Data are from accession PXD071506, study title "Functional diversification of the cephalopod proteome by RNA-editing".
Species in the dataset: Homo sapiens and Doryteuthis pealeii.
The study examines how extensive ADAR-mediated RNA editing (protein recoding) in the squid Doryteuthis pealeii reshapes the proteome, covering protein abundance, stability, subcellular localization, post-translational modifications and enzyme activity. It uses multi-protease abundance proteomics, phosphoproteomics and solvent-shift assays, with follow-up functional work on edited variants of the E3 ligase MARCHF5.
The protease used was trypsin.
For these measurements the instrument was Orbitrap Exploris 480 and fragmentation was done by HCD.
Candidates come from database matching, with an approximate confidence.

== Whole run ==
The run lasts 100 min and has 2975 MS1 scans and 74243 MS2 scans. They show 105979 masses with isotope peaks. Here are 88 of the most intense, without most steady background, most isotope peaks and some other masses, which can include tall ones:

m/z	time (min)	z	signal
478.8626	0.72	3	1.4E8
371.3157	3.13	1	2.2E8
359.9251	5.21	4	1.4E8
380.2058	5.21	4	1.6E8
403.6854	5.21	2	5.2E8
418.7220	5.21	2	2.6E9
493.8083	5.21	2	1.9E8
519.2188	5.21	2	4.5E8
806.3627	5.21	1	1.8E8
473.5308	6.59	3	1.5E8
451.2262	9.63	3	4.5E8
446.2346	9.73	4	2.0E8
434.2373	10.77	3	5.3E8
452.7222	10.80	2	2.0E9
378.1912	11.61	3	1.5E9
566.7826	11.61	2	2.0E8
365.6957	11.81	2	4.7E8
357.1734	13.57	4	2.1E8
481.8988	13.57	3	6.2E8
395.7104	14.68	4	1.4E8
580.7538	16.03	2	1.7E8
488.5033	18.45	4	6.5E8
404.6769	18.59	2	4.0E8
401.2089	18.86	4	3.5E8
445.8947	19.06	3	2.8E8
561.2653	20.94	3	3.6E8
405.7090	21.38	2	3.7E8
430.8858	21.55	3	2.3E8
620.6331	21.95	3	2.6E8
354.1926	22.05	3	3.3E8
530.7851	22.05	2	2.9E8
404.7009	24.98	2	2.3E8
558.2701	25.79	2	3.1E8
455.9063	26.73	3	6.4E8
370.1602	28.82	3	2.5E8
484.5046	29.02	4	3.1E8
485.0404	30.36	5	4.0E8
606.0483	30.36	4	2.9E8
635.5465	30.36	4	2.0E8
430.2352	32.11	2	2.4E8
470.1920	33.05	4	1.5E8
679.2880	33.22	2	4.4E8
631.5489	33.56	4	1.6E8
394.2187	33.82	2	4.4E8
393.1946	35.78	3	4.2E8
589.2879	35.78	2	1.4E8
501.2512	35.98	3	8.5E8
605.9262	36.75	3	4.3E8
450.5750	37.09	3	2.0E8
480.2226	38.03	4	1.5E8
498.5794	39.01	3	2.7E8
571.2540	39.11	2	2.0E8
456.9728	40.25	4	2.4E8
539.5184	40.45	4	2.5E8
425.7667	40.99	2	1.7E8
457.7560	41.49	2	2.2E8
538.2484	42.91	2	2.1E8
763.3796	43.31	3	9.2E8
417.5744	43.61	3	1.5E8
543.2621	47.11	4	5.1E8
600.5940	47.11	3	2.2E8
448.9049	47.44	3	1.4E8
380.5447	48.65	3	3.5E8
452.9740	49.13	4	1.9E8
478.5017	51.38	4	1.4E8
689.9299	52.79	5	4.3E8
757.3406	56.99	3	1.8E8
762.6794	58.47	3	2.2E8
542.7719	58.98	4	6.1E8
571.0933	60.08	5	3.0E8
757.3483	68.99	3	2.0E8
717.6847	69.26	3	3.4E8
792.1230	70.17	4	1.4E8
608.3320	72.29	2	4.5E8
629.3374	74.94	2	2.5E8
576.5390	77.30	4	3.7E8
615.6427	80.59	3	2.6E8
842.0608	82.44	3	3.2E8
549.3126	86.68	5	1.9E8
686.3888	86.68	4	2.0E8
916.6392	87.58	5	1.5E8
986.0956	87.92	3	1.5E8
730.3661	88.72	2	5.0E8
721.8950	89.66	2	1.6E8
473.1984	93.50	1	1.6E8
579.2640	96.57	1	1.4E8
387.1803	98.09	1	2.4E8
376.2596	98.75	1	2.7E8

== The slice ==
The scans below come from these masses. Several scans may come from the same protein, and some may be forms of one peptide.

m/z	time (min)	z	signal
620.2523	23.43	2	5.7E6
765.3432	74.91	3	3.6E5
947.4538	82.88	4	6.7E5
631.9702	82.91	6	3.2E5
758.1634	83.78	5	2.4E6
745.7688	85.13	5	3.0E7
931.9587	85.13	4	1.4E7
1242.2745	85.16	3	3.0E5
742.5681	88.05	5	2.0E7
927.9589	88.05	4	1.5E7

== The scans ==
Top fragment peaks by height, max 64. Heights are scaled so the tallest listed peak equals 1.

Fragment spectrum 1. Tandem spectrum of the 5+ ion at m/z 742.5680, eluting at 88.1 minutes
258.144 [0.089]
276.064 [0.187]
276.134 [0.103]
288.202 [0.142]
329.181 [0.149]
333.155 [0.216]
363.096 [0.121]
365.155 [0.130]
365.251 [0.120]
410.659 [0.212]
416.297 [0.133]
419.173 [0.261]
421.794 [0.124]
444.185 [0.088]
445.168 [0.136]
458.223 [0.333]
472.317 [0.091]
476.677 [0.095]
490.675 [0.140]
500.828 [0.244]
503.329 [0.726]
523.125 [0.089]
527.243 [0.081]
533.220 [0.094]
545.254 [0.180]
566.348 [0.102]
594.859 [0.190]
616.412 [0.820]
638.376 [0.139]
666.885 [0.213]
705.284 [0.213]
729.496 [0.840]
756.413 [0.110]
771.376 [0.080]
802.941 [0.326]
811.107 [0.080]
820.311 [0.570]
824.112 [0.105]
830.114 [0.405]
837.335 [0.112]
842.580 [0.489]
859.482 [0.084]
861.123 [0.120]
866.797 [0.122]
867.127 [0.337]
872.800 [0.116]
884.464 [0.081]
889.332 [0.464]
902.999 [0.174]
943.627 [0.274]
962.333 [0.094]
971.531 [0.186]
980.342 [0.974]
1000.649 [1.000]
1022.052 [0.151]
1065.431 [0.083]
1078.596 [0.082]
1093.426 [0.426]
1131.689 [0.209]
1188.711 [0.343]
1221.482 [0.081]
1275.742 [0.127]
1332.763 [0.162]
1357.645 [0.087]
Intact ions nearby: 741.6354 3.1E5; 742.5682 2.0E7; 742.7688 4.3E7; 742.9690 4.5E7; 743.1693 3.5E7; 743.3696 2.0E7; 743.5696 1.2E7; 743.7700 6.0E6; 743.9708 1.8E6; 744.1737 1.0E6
Best match: KEAESC(+57.02)DC(+57.02)LQGFQLTHSLGGGTGSGMGTLLISKIR (prob. 80%); KEAESC(+57.02)DC(+57.02)LQGFQLTHSLGGGTGSGMGTLLLSKIR (prob. 20%)
Mass alone cannot separate the I and L versions.
Peak assignments for the first candidate: 258.144 [b2] | 276.064 [internal C(+57.02)D] | 276.134 [internal FQ] | 288.202 [y2] | 329.181 [b3] | 333.155 [internal QGF] | 363.096 [internal SC(+57.02)D] | 365.251 [y6++] | 410.659 [b7++] | 416.297 [y3] | 421.794 [y7++] | 458.223 [b4] | 472.317 [y8++] | 490.675 [b8++] | 500.828 [y9++] | 503.329 [y4] | 523.125 [internal SC(+57.02)DC(+57.02)] | 527.243 [b5-H2O] | 545.254 [b5] | 566.348 [y10++] | 594.859 [y11++] | 616.412 [y5] | 638.376 [y12++] | 666.885 [y13++] | 705.284 [b6] | 729.496 [y6] | 802.941 [y17++] | 811.107 [y24+++] | 820.311 [b7] | 830.114 [y25+++] | 842.580 [y7] | 859.482 [y18++] | 872.800 [y26+++] | 902.999 [y19++] | 943.627 [y8] | 962.333 [b8-H2O] | 971.531 [y20++] | 980.342 [b8] | 1000.649 [y9] | 1022.052 [y21++] | 1065.431 [a9] | 1078.596 [y22++] | 1093.426 [b9] | 1131.689 [y10] | 1188.711 [y11] | 1221.482 [b10] | 1275.742 [y12] | 1332.763 [y13]

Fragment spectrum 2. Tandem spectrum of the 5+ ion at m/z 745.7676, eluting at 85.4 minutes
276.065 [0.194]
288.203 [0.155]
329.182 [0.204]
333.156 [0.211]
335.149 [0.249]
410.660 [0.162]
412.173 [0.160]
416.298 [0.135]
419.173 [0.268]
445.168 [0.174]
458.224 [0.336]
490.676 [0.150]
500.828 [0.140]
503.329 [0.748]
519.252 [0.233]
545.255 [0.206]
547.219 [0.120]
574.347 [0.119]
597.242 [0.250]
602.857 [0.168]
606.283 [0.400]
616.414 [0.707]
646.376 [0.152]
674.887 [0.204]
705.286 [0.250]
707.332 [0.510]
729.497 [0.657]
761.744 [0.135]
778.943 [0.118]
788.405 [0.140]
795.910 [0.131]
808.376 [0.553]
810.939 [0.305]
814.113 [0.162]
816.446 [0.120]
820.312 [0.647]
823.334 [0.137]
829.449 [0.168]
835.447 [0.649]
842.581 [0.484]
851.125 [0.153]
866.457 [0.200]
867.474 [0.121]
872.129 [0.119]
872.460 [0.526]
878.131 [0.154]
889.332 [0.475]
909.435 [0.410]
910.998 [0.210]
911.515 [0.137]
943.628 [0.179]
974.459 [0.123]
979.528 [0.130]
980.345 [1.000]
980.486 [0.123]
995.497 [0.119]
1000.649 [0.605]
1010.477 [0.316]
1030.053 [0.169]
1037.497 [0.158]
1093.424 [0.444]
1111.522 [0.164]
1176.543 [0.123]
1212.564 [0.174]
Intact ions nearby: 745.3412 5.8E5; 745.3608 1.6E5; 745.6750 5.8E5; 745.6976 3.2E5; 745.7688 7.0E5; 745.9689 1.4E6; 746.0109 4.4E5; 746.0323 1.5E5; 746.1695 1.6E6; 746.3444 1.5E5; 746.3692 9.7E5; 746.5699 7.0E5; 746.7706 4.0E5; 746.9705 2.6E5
Best match: KEAESC(+57.02)DC(+57.02)LQGFQLTHSLGGGTGSGM(+15.99)GTLLISKIR (prob. 80%); KEAESC(+57.02)DC(+57.02)LQGFQLTHSLGGGTGSGM(+15.99)GTLLLSKIR (prob. 20%)
Mass alone cannot separate the I and L versions.
Peak assignments for the first candidate: 276.065 [internal C(+57.02)D] | 288.203 [y2] | 329.182 [b3] | 333.156 [internal QGF] | 410.660 [b7++] | 416.298 [y3] | 458.224 [b4] | 490.676 [b8++] | 500.828 [y9++] | 503.329 [y4] | 545.255 [b5] | 547.219 [b9++] | 574.347 [y10++] | 602.857 [y11++] | 616.414 [y5] | 646.376 [y12++] | 674.887 [y13++] | 705.286 [b6] | 729.497 [y6] | 778.943 [y17-CH4SO++] | 810.939 [y17++] | 816.446 [y24+++] | 820.312 [b7] | 835.447 [y25+++] | 842.581 [y7] | 867.474 [y18++] | 878.131 [y26+++] | 910.998 [y19++] | 943.628 [y8] | 979.528 [y20++] | 980.345 [b8] | 1000.649 [y9] | 1030.053 [y21++] | 1093.424 [b9]
Probable co-eluting peptide: SEGGYEATGGITTTTTTSSQER, 3+, precursor 745.34. Ions: 519.252 [y4] | 606.283 [y5] | 707.332 [y6] | 808.376 [y7] | 1010.477 [y9] | 1111.522 [y10] | 1212.564 [y11]

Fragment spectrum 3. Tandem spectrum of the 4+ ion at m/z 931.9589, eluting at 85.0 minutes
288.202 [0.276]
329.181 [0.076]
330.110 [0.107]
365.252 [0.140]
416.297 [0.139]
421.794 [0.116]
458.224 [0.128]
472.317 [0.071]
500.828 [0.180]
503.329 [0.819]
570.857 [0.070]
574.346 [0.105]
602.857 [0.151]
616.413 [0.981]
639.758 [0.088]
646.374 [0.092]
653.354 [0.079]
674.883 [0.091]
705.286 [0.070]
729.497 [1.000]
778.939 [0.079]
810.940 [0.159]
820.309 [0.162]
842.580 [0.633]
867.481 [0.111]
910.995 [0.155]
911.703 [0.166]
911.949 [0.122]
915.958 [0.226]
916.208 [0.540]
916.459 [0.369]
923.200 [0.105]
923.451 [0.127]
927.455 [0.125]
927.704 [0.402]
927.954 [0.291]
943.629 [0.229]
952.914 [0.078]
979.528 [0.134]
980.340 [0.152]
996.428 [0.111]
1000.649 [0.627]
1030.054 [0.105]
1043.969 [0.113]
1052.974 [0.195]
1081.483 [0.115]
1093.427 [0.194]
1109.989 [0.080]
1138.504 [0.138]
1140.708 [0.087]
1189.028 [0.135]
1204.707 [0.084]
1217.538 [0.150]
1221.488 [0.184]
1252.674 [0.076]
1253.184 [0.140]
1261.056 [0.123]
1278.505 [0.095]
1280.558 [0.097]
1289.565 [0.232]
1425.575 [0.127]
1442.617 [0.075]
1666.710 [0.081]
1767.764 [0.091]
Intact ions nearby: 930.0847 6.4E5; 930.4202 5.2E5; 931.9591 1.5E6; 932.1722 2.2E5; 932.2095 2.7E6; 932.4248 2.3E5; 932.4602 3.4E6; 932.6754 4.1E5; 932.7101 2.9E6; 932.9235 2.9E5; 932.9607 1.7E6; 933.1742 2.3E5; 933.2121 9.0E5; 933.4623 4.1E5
Best match: KEAESC(+57.02)DC(+57.02)LQGFQLTHSLGGGTGSGM(+15.99)GTLLISKIR (prob. 80%); KEAESC(+57.02)DC(+57.02)LQGFQLTHSLGGGTGSGM(+15.99)GTLLLSKIR (prob. 20%)
Mass alone cannot separate the I and L versions.
Peak assignments for the first candidate: 288.202 [y2] | 329.181 [b3] | 365.252 [y6++] | 416.297 [y3] | 421.794 [y7++] | 458.224 [b4] | 472.317 [y8++] | 500.828 [y9++] | 503.329 [y4] | 570.857 [y11-CH4SO++] | 574.346 [y10++] | 602.857 [y11++] | 616.413 [y5] | 639.758 [b11++] | 646.374 [y12++] | 653.354 [y20+++] | 674.883 [y13++] | 705.286 [b6] | 729.497 [y6] | 778.939 [y17-CH4SO++] | 810.940 [y17++] | 820.309 [b7] | 842.580 [y7] | 867.481 [y18++] | 910.995 [y19++] | 915.958 [parent-CH4SO++++] | 916.208 [parent-CH4SO++++ M+1] | 916.459 [parent-CH4SO++++ M+2] | 927.455 [parent-H2O++++] | 927.704 [parent-NH3++++] | 927.954 [parent-NH3++++ M+1] | 943.629 [y8] | 952.914 [b16++] | 979.528 [y20++] | 980.340 [b8] | 996.428 [b17++] | 1000.649 [y9] | 1030.054 [y21++] | 1043.969 [b18-H2O++] | 1052.974 [b18++] | 1081.483 [b19++] | 1093.427 [b9] | 1109.989 [b20++] | 1138.504 [b21++] | 1140.708 [y11-CH4SO] | 1189.028 [b22++] | 1204.707 [y11] | 1217.538 [b23++] | 1221.488 [b10] | 1252.674 [y25++] | 1253.184 [y25++ M+1] | 1261.056 [b24++] | 1278.505 [b11] | 1280.558 [b25-H2O++] | 1289.565 [b25++] | 1425.575 [b12] | 1666.710 [b14] | 1767.764 [b15]

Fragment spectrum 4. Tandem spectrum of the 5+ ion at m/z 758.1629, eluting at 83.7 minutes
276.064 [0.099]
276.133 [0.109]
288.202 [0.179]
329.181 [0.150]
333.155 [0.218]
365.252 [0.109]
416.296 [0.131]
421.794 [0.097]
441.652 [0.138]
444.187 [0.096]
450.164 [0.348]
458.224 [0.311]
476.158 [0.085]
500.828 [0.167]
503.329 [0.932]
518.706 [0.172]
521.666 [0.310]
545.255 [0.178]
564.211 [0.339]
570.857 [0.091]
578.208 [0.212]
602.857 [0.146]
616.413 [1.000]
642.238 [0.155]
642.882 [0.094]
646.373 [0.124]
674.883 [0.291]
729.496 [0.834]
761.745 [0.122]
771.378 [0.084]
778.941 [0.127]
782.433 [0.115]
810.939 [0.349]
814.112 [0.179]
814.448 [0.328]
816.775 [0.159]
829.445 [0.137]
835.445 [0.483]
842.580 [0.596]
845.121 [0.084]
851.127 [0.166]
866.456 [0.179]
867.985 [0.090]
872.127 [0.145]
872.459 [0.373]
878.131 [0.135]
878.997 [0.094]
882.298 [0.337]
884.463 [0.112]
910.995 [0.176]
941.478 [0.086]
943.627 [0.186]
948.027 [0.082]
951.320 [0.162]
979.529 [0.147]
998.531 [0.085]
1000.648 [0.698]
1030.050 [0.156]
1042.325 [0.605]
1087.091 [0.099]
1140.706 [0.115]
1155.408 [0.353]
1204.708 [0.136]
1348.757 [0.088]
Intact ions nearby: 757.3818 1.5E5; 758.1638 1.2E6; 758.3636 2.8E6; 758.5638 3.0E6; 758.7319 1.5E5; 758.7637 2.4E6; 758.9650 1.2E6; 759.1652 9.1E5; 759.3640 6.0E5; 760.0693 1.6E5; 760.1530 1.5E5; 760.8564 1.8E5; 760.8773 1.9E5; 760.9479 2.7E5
Best match: KEAESC(+119.00)DC(+57.02)LQGFQLTHSLGGGTGSGM(+15.99)GTLLISKIR (prob. 45%); KEAESC(+119.00)DC(+57.02)LQGFQLTHSLGGGTGSGM(+15.99)GTLLLSKIR (prob. 45%)
Mass alone cannot separate the I and L versions.
Peak assignments for the first candidate: 276.064 [internal DC(+57.02)] | 276.133 [internal FQ] | 288.202 [y2] | 329.181 [b3] | 333.155 [internal QGF] | 365.252 [y6++] | 416.296 [y3] | 421.794 [y7++] | 441.652 [b7++] | 458.224 [b4] | 500.828 [y9++] | 503.329 [y4] | 521.666 [b8++] | 545.255 [b5] | 570.857 [y11-CH4SO++] | 578.208 [b9++] | 602.857 [y11++] | 616.413 [y5] | 642.238 [b10++] | 642.882 [y13-CH4SO++] | 646.373 [y12++] | 674.883 [y13++] | 729.496 [y6] | 778.941 [y17-CH4SO++] | 782.433 [y16++] | 810.939 [y17++] | 835.445 [y25+++] | 842.580 [y7] | 878.131 [y26+++] | 878.997 [y19-CH4SO++] | 882.298 [b7] | 910.995 [y19++] | 943.627 [y8] | 979.529 [y20++] | 1000.648 [y9] | 1030.050 [y21++] | 1042.325 [b8] | 1140.706 [y11-CH4SO] | 1155.408 [b9] | 1204.708 [y11] | 1348.757 [y13]

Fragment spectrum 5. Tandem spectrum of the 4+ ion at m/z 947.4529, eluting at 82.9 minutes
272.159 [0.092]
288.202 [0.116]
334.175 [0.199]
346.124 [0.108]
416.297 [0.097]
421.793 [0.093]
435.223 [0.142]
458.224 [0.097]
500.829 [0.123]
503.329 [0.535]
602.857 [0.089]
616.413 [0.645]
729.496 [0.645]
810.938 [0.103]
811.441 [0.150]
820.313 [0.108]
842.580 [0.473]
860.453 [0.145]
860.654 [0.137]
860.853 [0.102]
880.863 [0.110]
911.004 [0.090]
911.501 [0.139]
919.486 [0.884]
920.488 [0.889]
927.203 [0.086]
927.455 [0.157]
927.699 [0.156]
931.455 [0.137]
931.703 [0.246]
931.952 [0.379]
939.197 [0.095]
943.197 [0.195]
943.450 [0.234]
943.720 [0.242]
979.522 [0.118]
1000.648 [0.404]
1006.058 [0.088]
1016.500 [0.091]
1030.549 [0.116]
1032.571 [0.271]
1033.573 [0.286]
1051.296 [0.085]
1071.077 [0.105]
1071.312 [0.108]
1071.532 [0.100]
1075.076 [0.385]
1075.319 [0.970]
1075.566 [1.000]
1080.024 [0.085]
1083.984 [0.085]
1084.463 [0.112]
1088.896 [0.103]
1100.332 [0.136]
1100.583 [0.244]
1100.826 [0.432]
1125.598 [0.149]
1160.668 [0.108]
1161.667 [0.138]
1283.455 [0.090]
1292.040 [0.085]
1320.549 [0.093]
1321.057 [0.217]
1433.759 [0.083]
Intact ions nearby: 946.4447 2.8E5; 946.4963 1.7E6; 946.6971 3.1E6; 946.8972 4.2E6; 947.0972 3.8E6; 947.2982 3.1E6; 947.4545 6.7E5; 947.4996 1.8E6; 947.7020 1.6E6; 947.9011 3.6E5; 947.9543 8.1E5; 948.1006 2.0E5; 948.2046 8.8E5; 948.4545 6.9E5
Best match: KEAESC(+57.02)DC(+119.00)LQGFQLTHSLGGGTGSGM(+15.99)GTLLISKIR (prob. 20%); KEAESC(+57.02)DC(+119.00)LQGFQLTHSLGGGTGSGM(+15.99)GTLLLSKIR (prob. 20%)
Mass alone cannot separate the I and L versions.
Peak assignments for the first candidate: 272.159 [internal GTL] | 288.202 [y2] | 416.297 [y3] | 421.793 [y7++] | 458.224 [b4] | 500.829 [y9++] | 503.329 [y4] | 602.857 [y11++] | 616.413 [y5] | 729.496 [y6] | 810.938 [y17++] | 811.441 [y17++ M+1] | 820.313 [b7] | 842.580 [y7] | 911.004 [y19++] | 911.501 [y19++ M+1] | 931.455 [parent-CH4SO++++] | 931.703 [parent-CH4SO++++ M+1] | 931.952 [parent-CH4SO++++ M+2] | 943.197 [parent-NH3++++] | 943.450 [parent-NH3++++ M+1] | 979.522 [y20++] | 1000.648 [y9] | 1283.455 [b10] | 1292.040 [b24++] | 1320.549 [b25++] | 1321.057 [b25++ M+1]

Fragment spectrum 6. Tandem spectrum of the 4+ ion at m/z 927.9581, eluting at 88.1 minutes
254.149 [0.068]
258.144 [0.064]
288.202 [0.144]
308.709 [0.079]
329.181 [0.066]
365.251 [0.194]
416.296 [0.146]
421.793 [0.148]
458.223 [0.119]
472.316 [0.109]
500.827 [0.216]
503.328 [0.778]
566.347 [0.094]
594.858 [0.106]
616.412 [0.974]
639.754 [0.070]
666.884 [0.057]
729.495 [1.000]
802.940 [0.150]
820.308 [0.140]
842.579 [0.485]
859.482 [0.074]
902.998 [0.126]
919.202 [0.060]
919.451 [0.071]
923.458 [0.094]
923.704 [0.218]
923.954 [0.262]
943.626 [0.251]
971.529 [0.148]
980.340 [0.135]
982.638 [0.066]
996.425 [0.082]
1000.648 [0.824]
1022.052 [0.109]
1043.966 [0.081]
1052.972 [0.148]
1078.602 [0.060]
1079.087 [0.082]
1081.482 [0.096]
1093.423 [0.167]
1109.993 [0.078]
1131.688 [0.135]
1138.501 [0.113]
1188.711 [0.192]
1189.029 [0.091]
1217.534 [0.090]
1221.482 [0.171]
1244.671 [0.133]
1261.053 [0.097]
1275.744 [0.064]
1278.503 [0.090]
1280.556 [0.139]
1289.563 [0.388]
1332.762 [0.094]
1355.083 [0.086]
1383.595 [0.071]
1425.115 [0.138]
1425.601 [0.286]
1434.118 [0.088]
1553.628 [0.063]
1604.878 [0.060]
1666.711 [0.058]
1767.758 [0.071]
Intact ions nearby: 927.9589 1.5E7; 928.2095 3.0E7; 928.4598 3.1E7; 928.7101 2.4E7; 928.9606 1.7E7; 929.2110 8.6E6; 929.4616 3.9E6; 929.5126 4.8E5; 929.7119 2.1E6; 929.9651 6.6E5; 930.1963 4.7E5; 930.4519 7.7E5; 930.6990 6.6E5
Best match: KEAESC(+57.02)DC(+57.02)LQGFQLTHSLGGGTGSGMGTLLISKIR (prob. 80%); KEAESC(+57.02)DC(+57.02)LQGFQLTHSLGGGTGSGMGTLLLSKIR (prob. 20%)
Mass alone cannot separate the I and L versions.
Peak assignments for the first candidate: 258.144 [b2] | 288.202 [y2] | 308.709 [y5++] | 329.181 [b3] | 365.251 [y6++] | 416.296 [y3] | 421.793 [y7++] | 458.223 [b4] | 472.316 [y8++] | 500.827 [y9++] | 503.328 [y4] | 566.347 [y10++] | 594.858 [y11++] | 616.412 [y5] | 639.754 [b11++] | 666.884 [y13++] | 729.495 [y6] | 802.940 [y17++] | 820.308 [b7] | 842.579 [y7] | 859.482 [y18++] | 902.998 [y19++] | 923.458 [parent-H2O++++] | 923.704 [parent-NH3++++] | 923.954 [parent-NH3++++ M+1] | 943.626 [y8] | 971.529 [y20++] | 980.340 [b8] | 982.638 [y9-H2O] | 996.425 [b17++] | 1000.648 [y9] | 1022.052 [y21++] | 1043.966 [b18-H2O++] | 1052.972 [b18++] | 1081.482 [b19++] | 1093.423 [b9] | 1109.993 [b20++] | 1131.688 [y10] | 1138.501 [b21++] | 1188.711 [y11] | 1189.029 [b22++] | 1217.534 [b23++] | 1221.482 [b10] | 1244.671 [y25++] | 1261.053 [b24++] | 1275.744 [y12] | 1278.503 [b11] | 1280.556 [b25-H2O++] | 1289.563 [b25++] | 1332.762 [y13] | 1355.083 [b26++] | 1383.595 [b27++] | 1425.115 [b28-H2O++] | 1434.118 [b28++] | 1553.628 [b13] | 1604.878 [y17] | 1666.711 [b14] | 1767.758 [b15]

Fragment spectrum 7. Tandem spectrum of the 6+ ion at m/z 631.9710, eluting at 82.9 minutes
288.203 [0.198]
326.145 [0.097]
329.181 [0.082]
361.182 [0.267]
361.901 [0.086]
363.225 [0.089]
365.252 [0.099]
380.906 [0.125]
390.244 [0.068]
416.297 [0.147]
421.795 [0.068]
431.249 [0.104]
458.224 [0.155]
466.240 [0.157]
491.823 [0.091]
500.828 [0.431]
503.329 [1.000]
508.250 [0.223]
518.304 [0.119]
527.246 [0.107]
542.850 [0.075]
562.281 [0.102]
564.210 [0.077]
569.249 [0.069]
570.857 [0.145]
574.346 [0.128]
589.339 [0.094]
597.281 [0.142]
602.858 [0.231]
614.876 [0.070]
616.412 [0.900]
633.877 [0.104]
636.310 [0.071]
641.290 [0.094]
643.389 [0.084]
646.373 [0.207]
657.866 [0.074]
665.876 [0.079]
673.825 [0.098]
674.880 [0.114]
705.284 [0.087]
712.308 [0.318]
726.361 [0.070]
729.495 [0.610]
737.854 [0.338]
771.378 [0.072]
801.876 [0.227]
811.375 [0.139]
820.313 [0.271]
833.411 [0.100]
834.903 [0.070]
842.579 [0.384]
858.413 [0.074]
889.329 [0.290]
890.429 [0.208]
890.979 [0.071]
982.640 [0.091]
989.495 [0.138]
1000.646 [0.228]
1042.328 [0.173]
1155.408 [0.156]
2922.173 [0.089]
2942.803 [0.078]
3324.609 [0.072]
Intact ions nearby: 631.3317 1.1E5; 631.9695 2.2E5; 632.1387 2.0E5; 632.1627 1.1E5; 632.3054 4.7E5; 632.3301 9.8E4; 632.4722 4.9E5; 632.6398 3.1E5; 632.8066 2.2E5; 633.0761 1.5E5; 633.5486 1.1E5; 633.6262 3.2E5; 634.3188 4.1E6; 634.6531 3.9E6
Best match: KEAESC(+57.02)DC(+119.00)LQGFQLTHSLGGGTGSGM(+15.99)GTLLISKIR (prob. 45%); KEAESC(+57.02)DC(+119.00)LQGFQLTHSLGGGTGSGM(+15.99)GTLLLSKIR (prob. 45%)
Mass alone cannot separate the I and L versions.
Peak assignments for the first candidate: 288.203 [y2] | 326.145 [internal THS] | 329.181 [b3] | 365.252 [y6++] | 416.297 [y3] | 421.795 [y7++] | 431.249 [y12+++] | 458.224 [b4] | 491.823 [y9-H2O++] | 500.828 [y9++] | 503.329 [y4] | 527.246 [b5-H2O] | 570.857 [y11-CH4SO++] | 574.346 [y10++] | 602.858 [y11++] | 616.412 [y5] | 646.373 [y12++] | 665.876 [y13-H2O++] | 674.880 [y13++] | 705.284 [b6] | 729.495 [y6] | 820.313 [b7] | 842.579 [y7] | 982.640 [y9-H2O] | 1000.646 [y9] | 1042.328 [b8] | 1155.408 [b9]

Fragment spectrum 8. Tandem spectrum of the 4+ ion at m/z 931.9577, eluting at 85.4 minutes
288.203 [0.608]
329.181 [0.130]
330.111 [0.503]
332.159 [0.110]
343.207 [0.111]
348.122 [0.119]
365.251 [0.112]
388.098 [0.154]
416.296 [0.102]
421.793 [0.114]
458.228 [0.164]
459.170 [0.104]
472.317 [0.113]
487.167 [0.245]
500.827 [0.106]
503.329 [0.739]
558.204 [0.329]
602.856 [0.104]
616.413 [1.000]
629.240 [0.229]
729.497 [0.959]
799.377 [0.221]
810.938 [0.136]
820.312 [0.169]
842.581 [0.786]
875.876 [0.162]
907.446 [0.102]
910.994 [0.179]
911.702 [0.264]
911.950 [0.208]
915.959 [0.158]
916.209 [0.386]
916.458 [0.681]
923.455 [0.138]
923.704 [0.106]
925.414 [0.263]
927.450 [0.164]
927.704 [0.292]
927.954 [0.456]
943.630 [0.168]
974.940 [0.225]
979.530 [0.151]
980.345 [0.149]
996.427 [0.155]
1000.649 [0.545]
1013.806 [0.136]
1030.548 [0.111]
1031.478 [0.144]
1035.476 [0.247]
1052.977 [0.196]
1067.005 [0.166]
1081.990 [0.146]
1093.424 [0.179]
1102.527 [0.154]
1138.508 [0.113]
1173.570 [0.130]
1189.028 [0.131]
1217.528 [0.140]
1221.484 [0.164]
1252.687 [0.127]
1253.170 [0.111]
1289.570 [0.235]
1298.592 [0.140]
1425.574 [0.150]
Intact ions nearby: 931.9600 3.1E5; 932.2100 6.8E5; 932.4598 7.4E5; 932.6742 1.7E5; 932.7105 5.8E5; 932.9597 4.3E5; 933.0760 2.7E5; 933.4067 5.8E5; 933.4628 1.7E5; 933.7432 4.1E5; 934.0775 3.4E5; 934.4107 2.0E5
Best match: KEAESC(+57.02)DC(+57.02)LQGFQLTHSLGGGTGSGM(+15.99)GTLLISKIR (prob. 80%); KEAESC(+57.02)DC(+57.02)LQGFQLTHSLGGGTGSGM(+15.99)GTLLLSKIR (prob. 20%)
Mass alone cannot separate the I and L versions.
Peak assignments for the first candidate: 288.203 [y2] | 329.181 [b3] | 365.251 [y6++] | 416.296 [y3] | 421.793 [y7++] | 458.228 [b4] | 472.317 [y8++] | 500.827 [y9++] | 503.329 [y4] | 602.856 [y11++] | 616.413 [y5] | 729.497 [y6] | 810.938 [y17++] | 820.312 [b7] | 842.581 [y7] | 875.876 [b15-NH3++] | 910.994 [y19++] | 915.959 [parent-CH4SO++++] | 916.209 [parent-CH4SO++++ M+1] | 916.458 [parent-CH4SO++++ M+2] | 927.450 [parent-H2O++++] | 927.704 [parent-NH3++++] | 927.954 [parent-NH3++++ M+1] | 943.630 [y8] | 979.530 [y20++] | 980.345 [b8] | 996.427 [b17++] | 1000.649 [y9] | 1052.977 [b18++] | 1093.424 [b9] | 1138.508 [b21++] | 1189.028 [b22++] | 1217.528 [b23++] | 1221.484 [b10] | 1289.570 [b25++] | 1425.574 [b12]

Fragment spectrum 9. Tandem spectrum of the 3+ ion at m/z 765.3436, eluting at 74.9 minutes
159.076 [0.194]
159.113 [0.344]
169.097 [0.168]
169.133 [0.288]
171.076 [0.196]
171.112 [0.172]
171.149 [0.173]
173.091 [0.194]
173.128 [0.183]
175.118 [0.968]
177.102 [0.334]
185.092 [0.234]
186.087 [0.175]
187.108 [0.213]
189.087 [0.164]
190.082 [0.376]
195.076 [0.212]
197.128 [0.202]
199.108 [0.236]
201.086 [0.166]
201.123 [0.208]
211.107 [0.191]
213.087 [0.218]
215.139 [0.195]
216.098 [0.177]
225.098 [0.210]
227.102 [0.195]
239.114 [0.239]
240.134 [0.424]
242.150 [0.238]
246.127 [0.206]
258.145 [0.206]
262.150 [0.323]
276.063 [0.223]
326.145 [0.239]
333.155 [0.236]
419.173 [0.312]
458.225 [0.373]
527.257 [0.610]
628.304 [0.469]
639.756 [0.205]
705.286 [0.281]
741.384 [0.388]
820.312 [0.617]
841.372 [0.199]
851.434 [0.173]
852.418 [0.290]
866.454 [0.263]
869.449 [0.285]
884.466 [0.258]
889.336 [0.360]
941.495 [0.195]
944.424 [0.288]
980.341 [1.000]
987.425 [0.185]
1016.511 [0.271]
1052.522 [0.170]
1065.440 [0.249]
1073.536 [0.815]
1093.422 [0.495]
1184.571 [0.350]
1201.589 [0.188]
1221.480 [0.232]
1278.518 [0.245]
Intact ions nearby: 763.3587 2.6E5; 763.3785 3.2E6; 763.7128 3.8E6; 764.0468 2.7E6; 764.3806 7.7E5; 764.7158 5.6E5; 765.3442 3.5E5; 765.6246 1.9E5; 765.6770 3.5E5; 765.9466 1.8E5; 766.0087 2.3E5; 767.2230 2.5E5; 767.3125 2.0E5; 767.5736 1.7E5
Best match: KEAESC(+57.02)DC(+57.02)LQGFQLTHSLGGG (prob. 99%)
Peak assignments: 171.112 [internal LG] | 173.091 [internal EA-CO] | 173.128 [internal SL-CO] | 186.087 [internal QG] | 190.082 [y3] | 197.128 [internal LT-H2O] | 201.086 [internal EA] | 201.123 [internal SL] | 215.139 [internal LT] | 225.098 [internal HS] | 239.114 [internal TH] | 240.134 [b2-H2O] | 242.150 [internal LQ] | 258.145 [b2] | 276.063 [internal C(+57.02)D] | 326.145 [internal THS] | 333.155 [internal QGF] | 458.225 [b4] | 527.257 [y6] | 628.304 [y7] | 639.756 [b11++] | 705.286 [b6] | 741.384 [y8] | 820.312 [b7] | 851.434 [y9-H2O] | 852.418 [y9-NH3] | 869.449 [y9] | 980.341 [b8] | 987.425 [b17-H2O++] | 1016.511 [y10] | 1065.440 [a9] | 1073.536 [y11] | 1093.422 [b9] | 1184.571 [y12-NH3] | 1201.589 [y12] | 1221.480 [b10] | 1278.518 [b11]

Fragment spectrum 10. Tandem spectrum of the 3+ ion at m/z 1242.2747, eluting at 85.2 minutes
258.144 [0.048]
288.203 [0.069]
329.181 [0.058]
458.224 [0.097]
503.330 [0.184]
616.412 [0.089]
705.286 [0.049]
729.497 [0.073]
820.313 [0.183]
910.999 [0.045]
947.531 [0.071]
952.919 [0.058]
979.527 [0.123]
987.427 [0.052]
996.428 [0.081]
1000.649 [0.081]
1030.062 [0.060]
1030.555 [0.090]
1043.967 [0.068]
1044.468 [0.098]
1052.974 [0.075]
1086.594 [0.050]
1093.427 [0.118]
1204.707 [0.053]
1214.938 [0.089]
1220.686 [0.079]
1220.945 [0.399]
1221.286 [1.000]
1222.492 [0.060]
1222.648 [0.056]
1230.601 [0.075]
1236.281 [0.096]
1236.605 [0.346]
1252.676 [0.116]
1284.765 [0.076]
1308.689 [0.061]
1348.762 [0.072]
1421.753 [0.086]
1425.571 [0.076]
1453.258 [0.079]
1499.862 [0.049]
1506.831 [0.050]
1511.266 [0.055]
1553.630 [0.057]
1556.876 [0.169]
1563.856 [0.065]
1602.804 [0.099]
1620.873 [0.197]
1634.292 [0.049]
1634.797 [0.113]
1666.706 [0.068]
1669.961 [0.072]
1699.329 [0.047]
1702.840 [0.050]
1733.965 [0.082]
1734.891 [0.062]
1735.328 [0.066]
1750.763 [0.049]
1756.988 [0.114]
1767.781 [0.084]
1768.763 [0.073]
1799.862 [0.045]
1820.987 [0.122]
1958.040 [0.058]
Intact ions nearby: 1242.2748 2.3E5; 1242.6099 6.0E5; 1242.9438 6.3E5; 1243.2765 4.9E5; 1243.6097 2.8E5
Against scan 9, the neutral mass is about 1430.79 Da heavier. The peaks in common include scan 9's b2, b4, b6, b7 and b9. Moved by the same mass: that scan's y3 to 1620.873 (y17 here), y6 to 1958.040 (y20 here).
Best match: KEAESC(+57.02)DC(+57.02)LQGFQLTHSLGGGTGSGM(+15.99)GTLLISKIR (prob. 80%); KEAESC(+57.02)DC(+57.02)LQGFQLTHSLGGGTGSGM(+15.99)GTLLLSKIR (prob. 20%)
Mass alone cannot separate the I and L versions.
Peak assignments for the first candidate: 258.144 [b2] | 288.203 [y2] | 329.181 [b3] | 458.224 [b4] | 503.330 [y4] | 616.412 [y5] | 705.286 [b6] | 729.497 [y6] | 820.313 [b7] | 910.999 [y19++] | 947.531 [y20-CH4SO++] | 952.919 [b16++] | 979.527 [y20++] | 987.427 [b17-H2O++] | 996.428 [b17++] | 1000.649 [y9] | 1043.967 [b18-H2O++] | 1044.468 [b18-NH3++] | 1052.974 [b18++] | 1086.594 [y22++] | 1093.427 [b9] | 1204.707 [y11] | 1220.945 [parent-CH4SO+++] | 1221.286 [parent-CH4SO+++ M+1] | 1236.281 [parent-H2O+++] | 1236.605 [parent-NH3+++] | 1252.676 [y25++] | 1284.765 [y13-CH4SO] | 1348.762 [y13] | 1425.571 [b12] | 1453.258 [y28++] | 1499.862 [y16-CH4SO] | 1506.831 [y15] | 1553.630 [b13] | 1556.876 [y17-CH4SO] | 1563.856 [y16] | 1620.873 [y17] | 1634.292 [y31++] | 1634.797 [y31++ M+1] | 1666.706 [b14] | 1669.961 [y18-CH4SO] | 1733.965 [y18] | 1756.988 [y19-CH4SO] | 1767.781 [b15] | 1820.987 [y19] | 1958.040 [y20]

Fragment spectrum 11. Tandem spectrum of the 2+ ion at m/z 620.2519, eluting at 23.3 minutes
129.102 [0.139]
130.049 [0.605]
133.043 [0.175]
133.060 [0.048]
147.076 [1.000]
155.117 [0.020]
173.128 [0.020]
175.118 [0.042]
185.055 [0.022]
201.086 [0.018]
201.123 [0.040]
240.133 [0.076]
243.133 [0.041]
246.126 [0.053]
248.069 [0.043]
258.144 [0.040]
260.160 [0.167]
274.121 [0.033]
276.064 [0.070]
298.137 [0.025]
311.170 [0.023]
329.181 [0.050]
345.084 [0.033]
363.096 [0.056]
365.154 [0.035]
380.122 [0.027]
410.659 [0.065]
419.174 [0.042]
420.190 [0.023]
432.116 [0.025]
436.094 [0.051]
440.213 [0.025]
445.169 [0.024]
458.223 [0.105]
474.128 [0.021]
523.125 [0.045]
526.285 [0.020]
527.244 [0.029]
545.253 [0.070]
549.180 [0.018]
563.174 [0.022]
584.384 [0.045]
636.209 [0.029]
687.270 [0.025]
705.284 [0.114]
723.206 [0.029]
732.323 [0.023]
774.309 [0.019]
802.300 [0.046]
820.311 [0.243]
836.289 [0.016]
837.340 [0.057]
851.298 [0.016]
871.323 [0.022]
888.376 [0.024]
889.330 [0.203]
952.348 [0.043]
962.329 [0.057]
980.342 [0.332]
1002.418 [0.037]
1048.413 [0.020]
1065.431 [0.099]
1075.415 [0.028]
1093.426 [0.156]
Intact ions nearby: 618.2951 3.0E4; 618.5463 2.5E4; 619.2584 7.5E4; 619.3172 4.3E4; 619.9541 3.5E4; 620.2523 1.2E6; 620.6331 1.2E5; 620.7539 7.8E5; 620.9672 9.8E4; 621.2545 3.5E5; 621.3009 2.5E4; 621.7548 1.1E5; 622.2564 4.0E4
Relative to scan 9, the neutral mass is about 1054.52 Da lighter. Shared peaks include scan 9's b2, b4, b6, b7, b8 and b9.
Best match: KEAESC(+57.02)DC(+57.02)LQ (prob. 99%)
Peak assignments: 130.049 [y1-NH3] | 133.043 [immonium C(cam)] | 147.076 [y1] | 201.086 [internal EA] | 240.133 [b2-H2O] | 243.133 [y2-NH3] | 246.126 [internal C(+57.02)L-CO] | 248.069 [internal SC(+57.02)] | 258.144 [b2] | 260.160 [y2] | 274.121 [internal C(+57.02)L] | 276.064 [internal C(+57.02)D] | 311.170 [b3-H2O] | 329.181 [b3] | 345.084 [internal SC(+57.02)D-H2O] | 363.096 [internal SC(+57.02)D] | 410.659 [b7++] | 420.190 [y3] | 436.094 [internal C(+57.02)DC(+57.02)] | 440.213 [b4-H2O] | 458.223 [b4] | 523.125 [internal SC(+57.02)DC(+57.02)] | 527.244 [b5-H2O] | 545.253 [b5] | 549.180 [internal C(+57.02)DC(+57.02)L] | 687.270 [b6-H2O] | 705.284 [b6] | 802.300 [b7-H2O] | 820.311 [b7] | 952.348 [a8] | 962.329 [b8-H2O] | 980.342 [b8] | 1065.431 [a9] | 1075.415 [b9-H2O] | 1093.426 [b9]

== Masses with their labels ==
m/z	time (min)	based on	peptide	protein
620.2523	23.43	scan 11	KEAESC(+57.02)DC(+57.02)LQ	TUBB4B (or a close relative)
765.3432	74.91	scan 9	KEAESC(+57.02)DC(+57.02)LQGFQLTHSLGGG	TUBB4B (or a close relative)
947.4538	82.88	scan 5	KEAESC(+57.02)DC(+119.00)LQGFQLTHSLGGGTGSGM(+15.99)GTLLISKIR (only a guess)	TUBB4B (or a close relative), if the peptide is right
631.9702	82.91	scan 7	KEAESC(+57.02)DC(+119.00)LQGFQLTHSLGGGTGSGM(+15.99)GTLLISKIR (I or L uncertain)	TUBB4B (or a close relative)
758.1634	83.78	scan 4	KEAESC(+119.00)DC(+57.02)LQGFQLTHSLGGGTGSGM(+15.99)GTLLISKIR (I or L uncertain)	TUBB4B (or a close relative)
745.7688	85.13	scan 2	KEAESC(+57.02)DC(+57.02)LQGFQLTHSLGGGTGSGM(+15.99)GTLLISKIR (I or L uncertain)	TUBB4B (or a close relative)
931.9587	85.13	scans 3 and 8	KEAESC(+57.02)DC(+57.02)LQGFQLTHSLGGGTGSGM(+15.99)GTLLISKIR (I or L uncertain)	TUBB4B (or a close relative)
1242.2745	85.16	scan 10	KEAESC(+57.02)DC(+57.02)LQGFQLTHSLGGGTGSGM(+15.99)GTLLISKIR (I or L uncertain)	TUBB4B (or a close relative)
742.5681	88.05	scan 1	KEAESC(+57.02)DC(+57.02)LQGFQLTHSLGGGTGSGMGTLLISKIR (I or L uncertain)	TUBB4B (or a close relative)
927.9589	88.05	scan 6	KEAESC(+57.02)DC(+57.02)LQGFQLTHSLGGGTGSGMGTLLISKIR (I or L uncertain)	TUBB4B (or a close relative)

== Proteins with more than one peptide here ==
- Scans 1, 2, 3, 4, 6, 7, 8, 9, 10 and 11: 3 peptides of Tubulin beta-4B chain (TUBB4B, P68371, Homo sapiens). These scans cover residues 122-156 of its 445 residues. Each could also come from a close relative. Scan 5 may belong here too.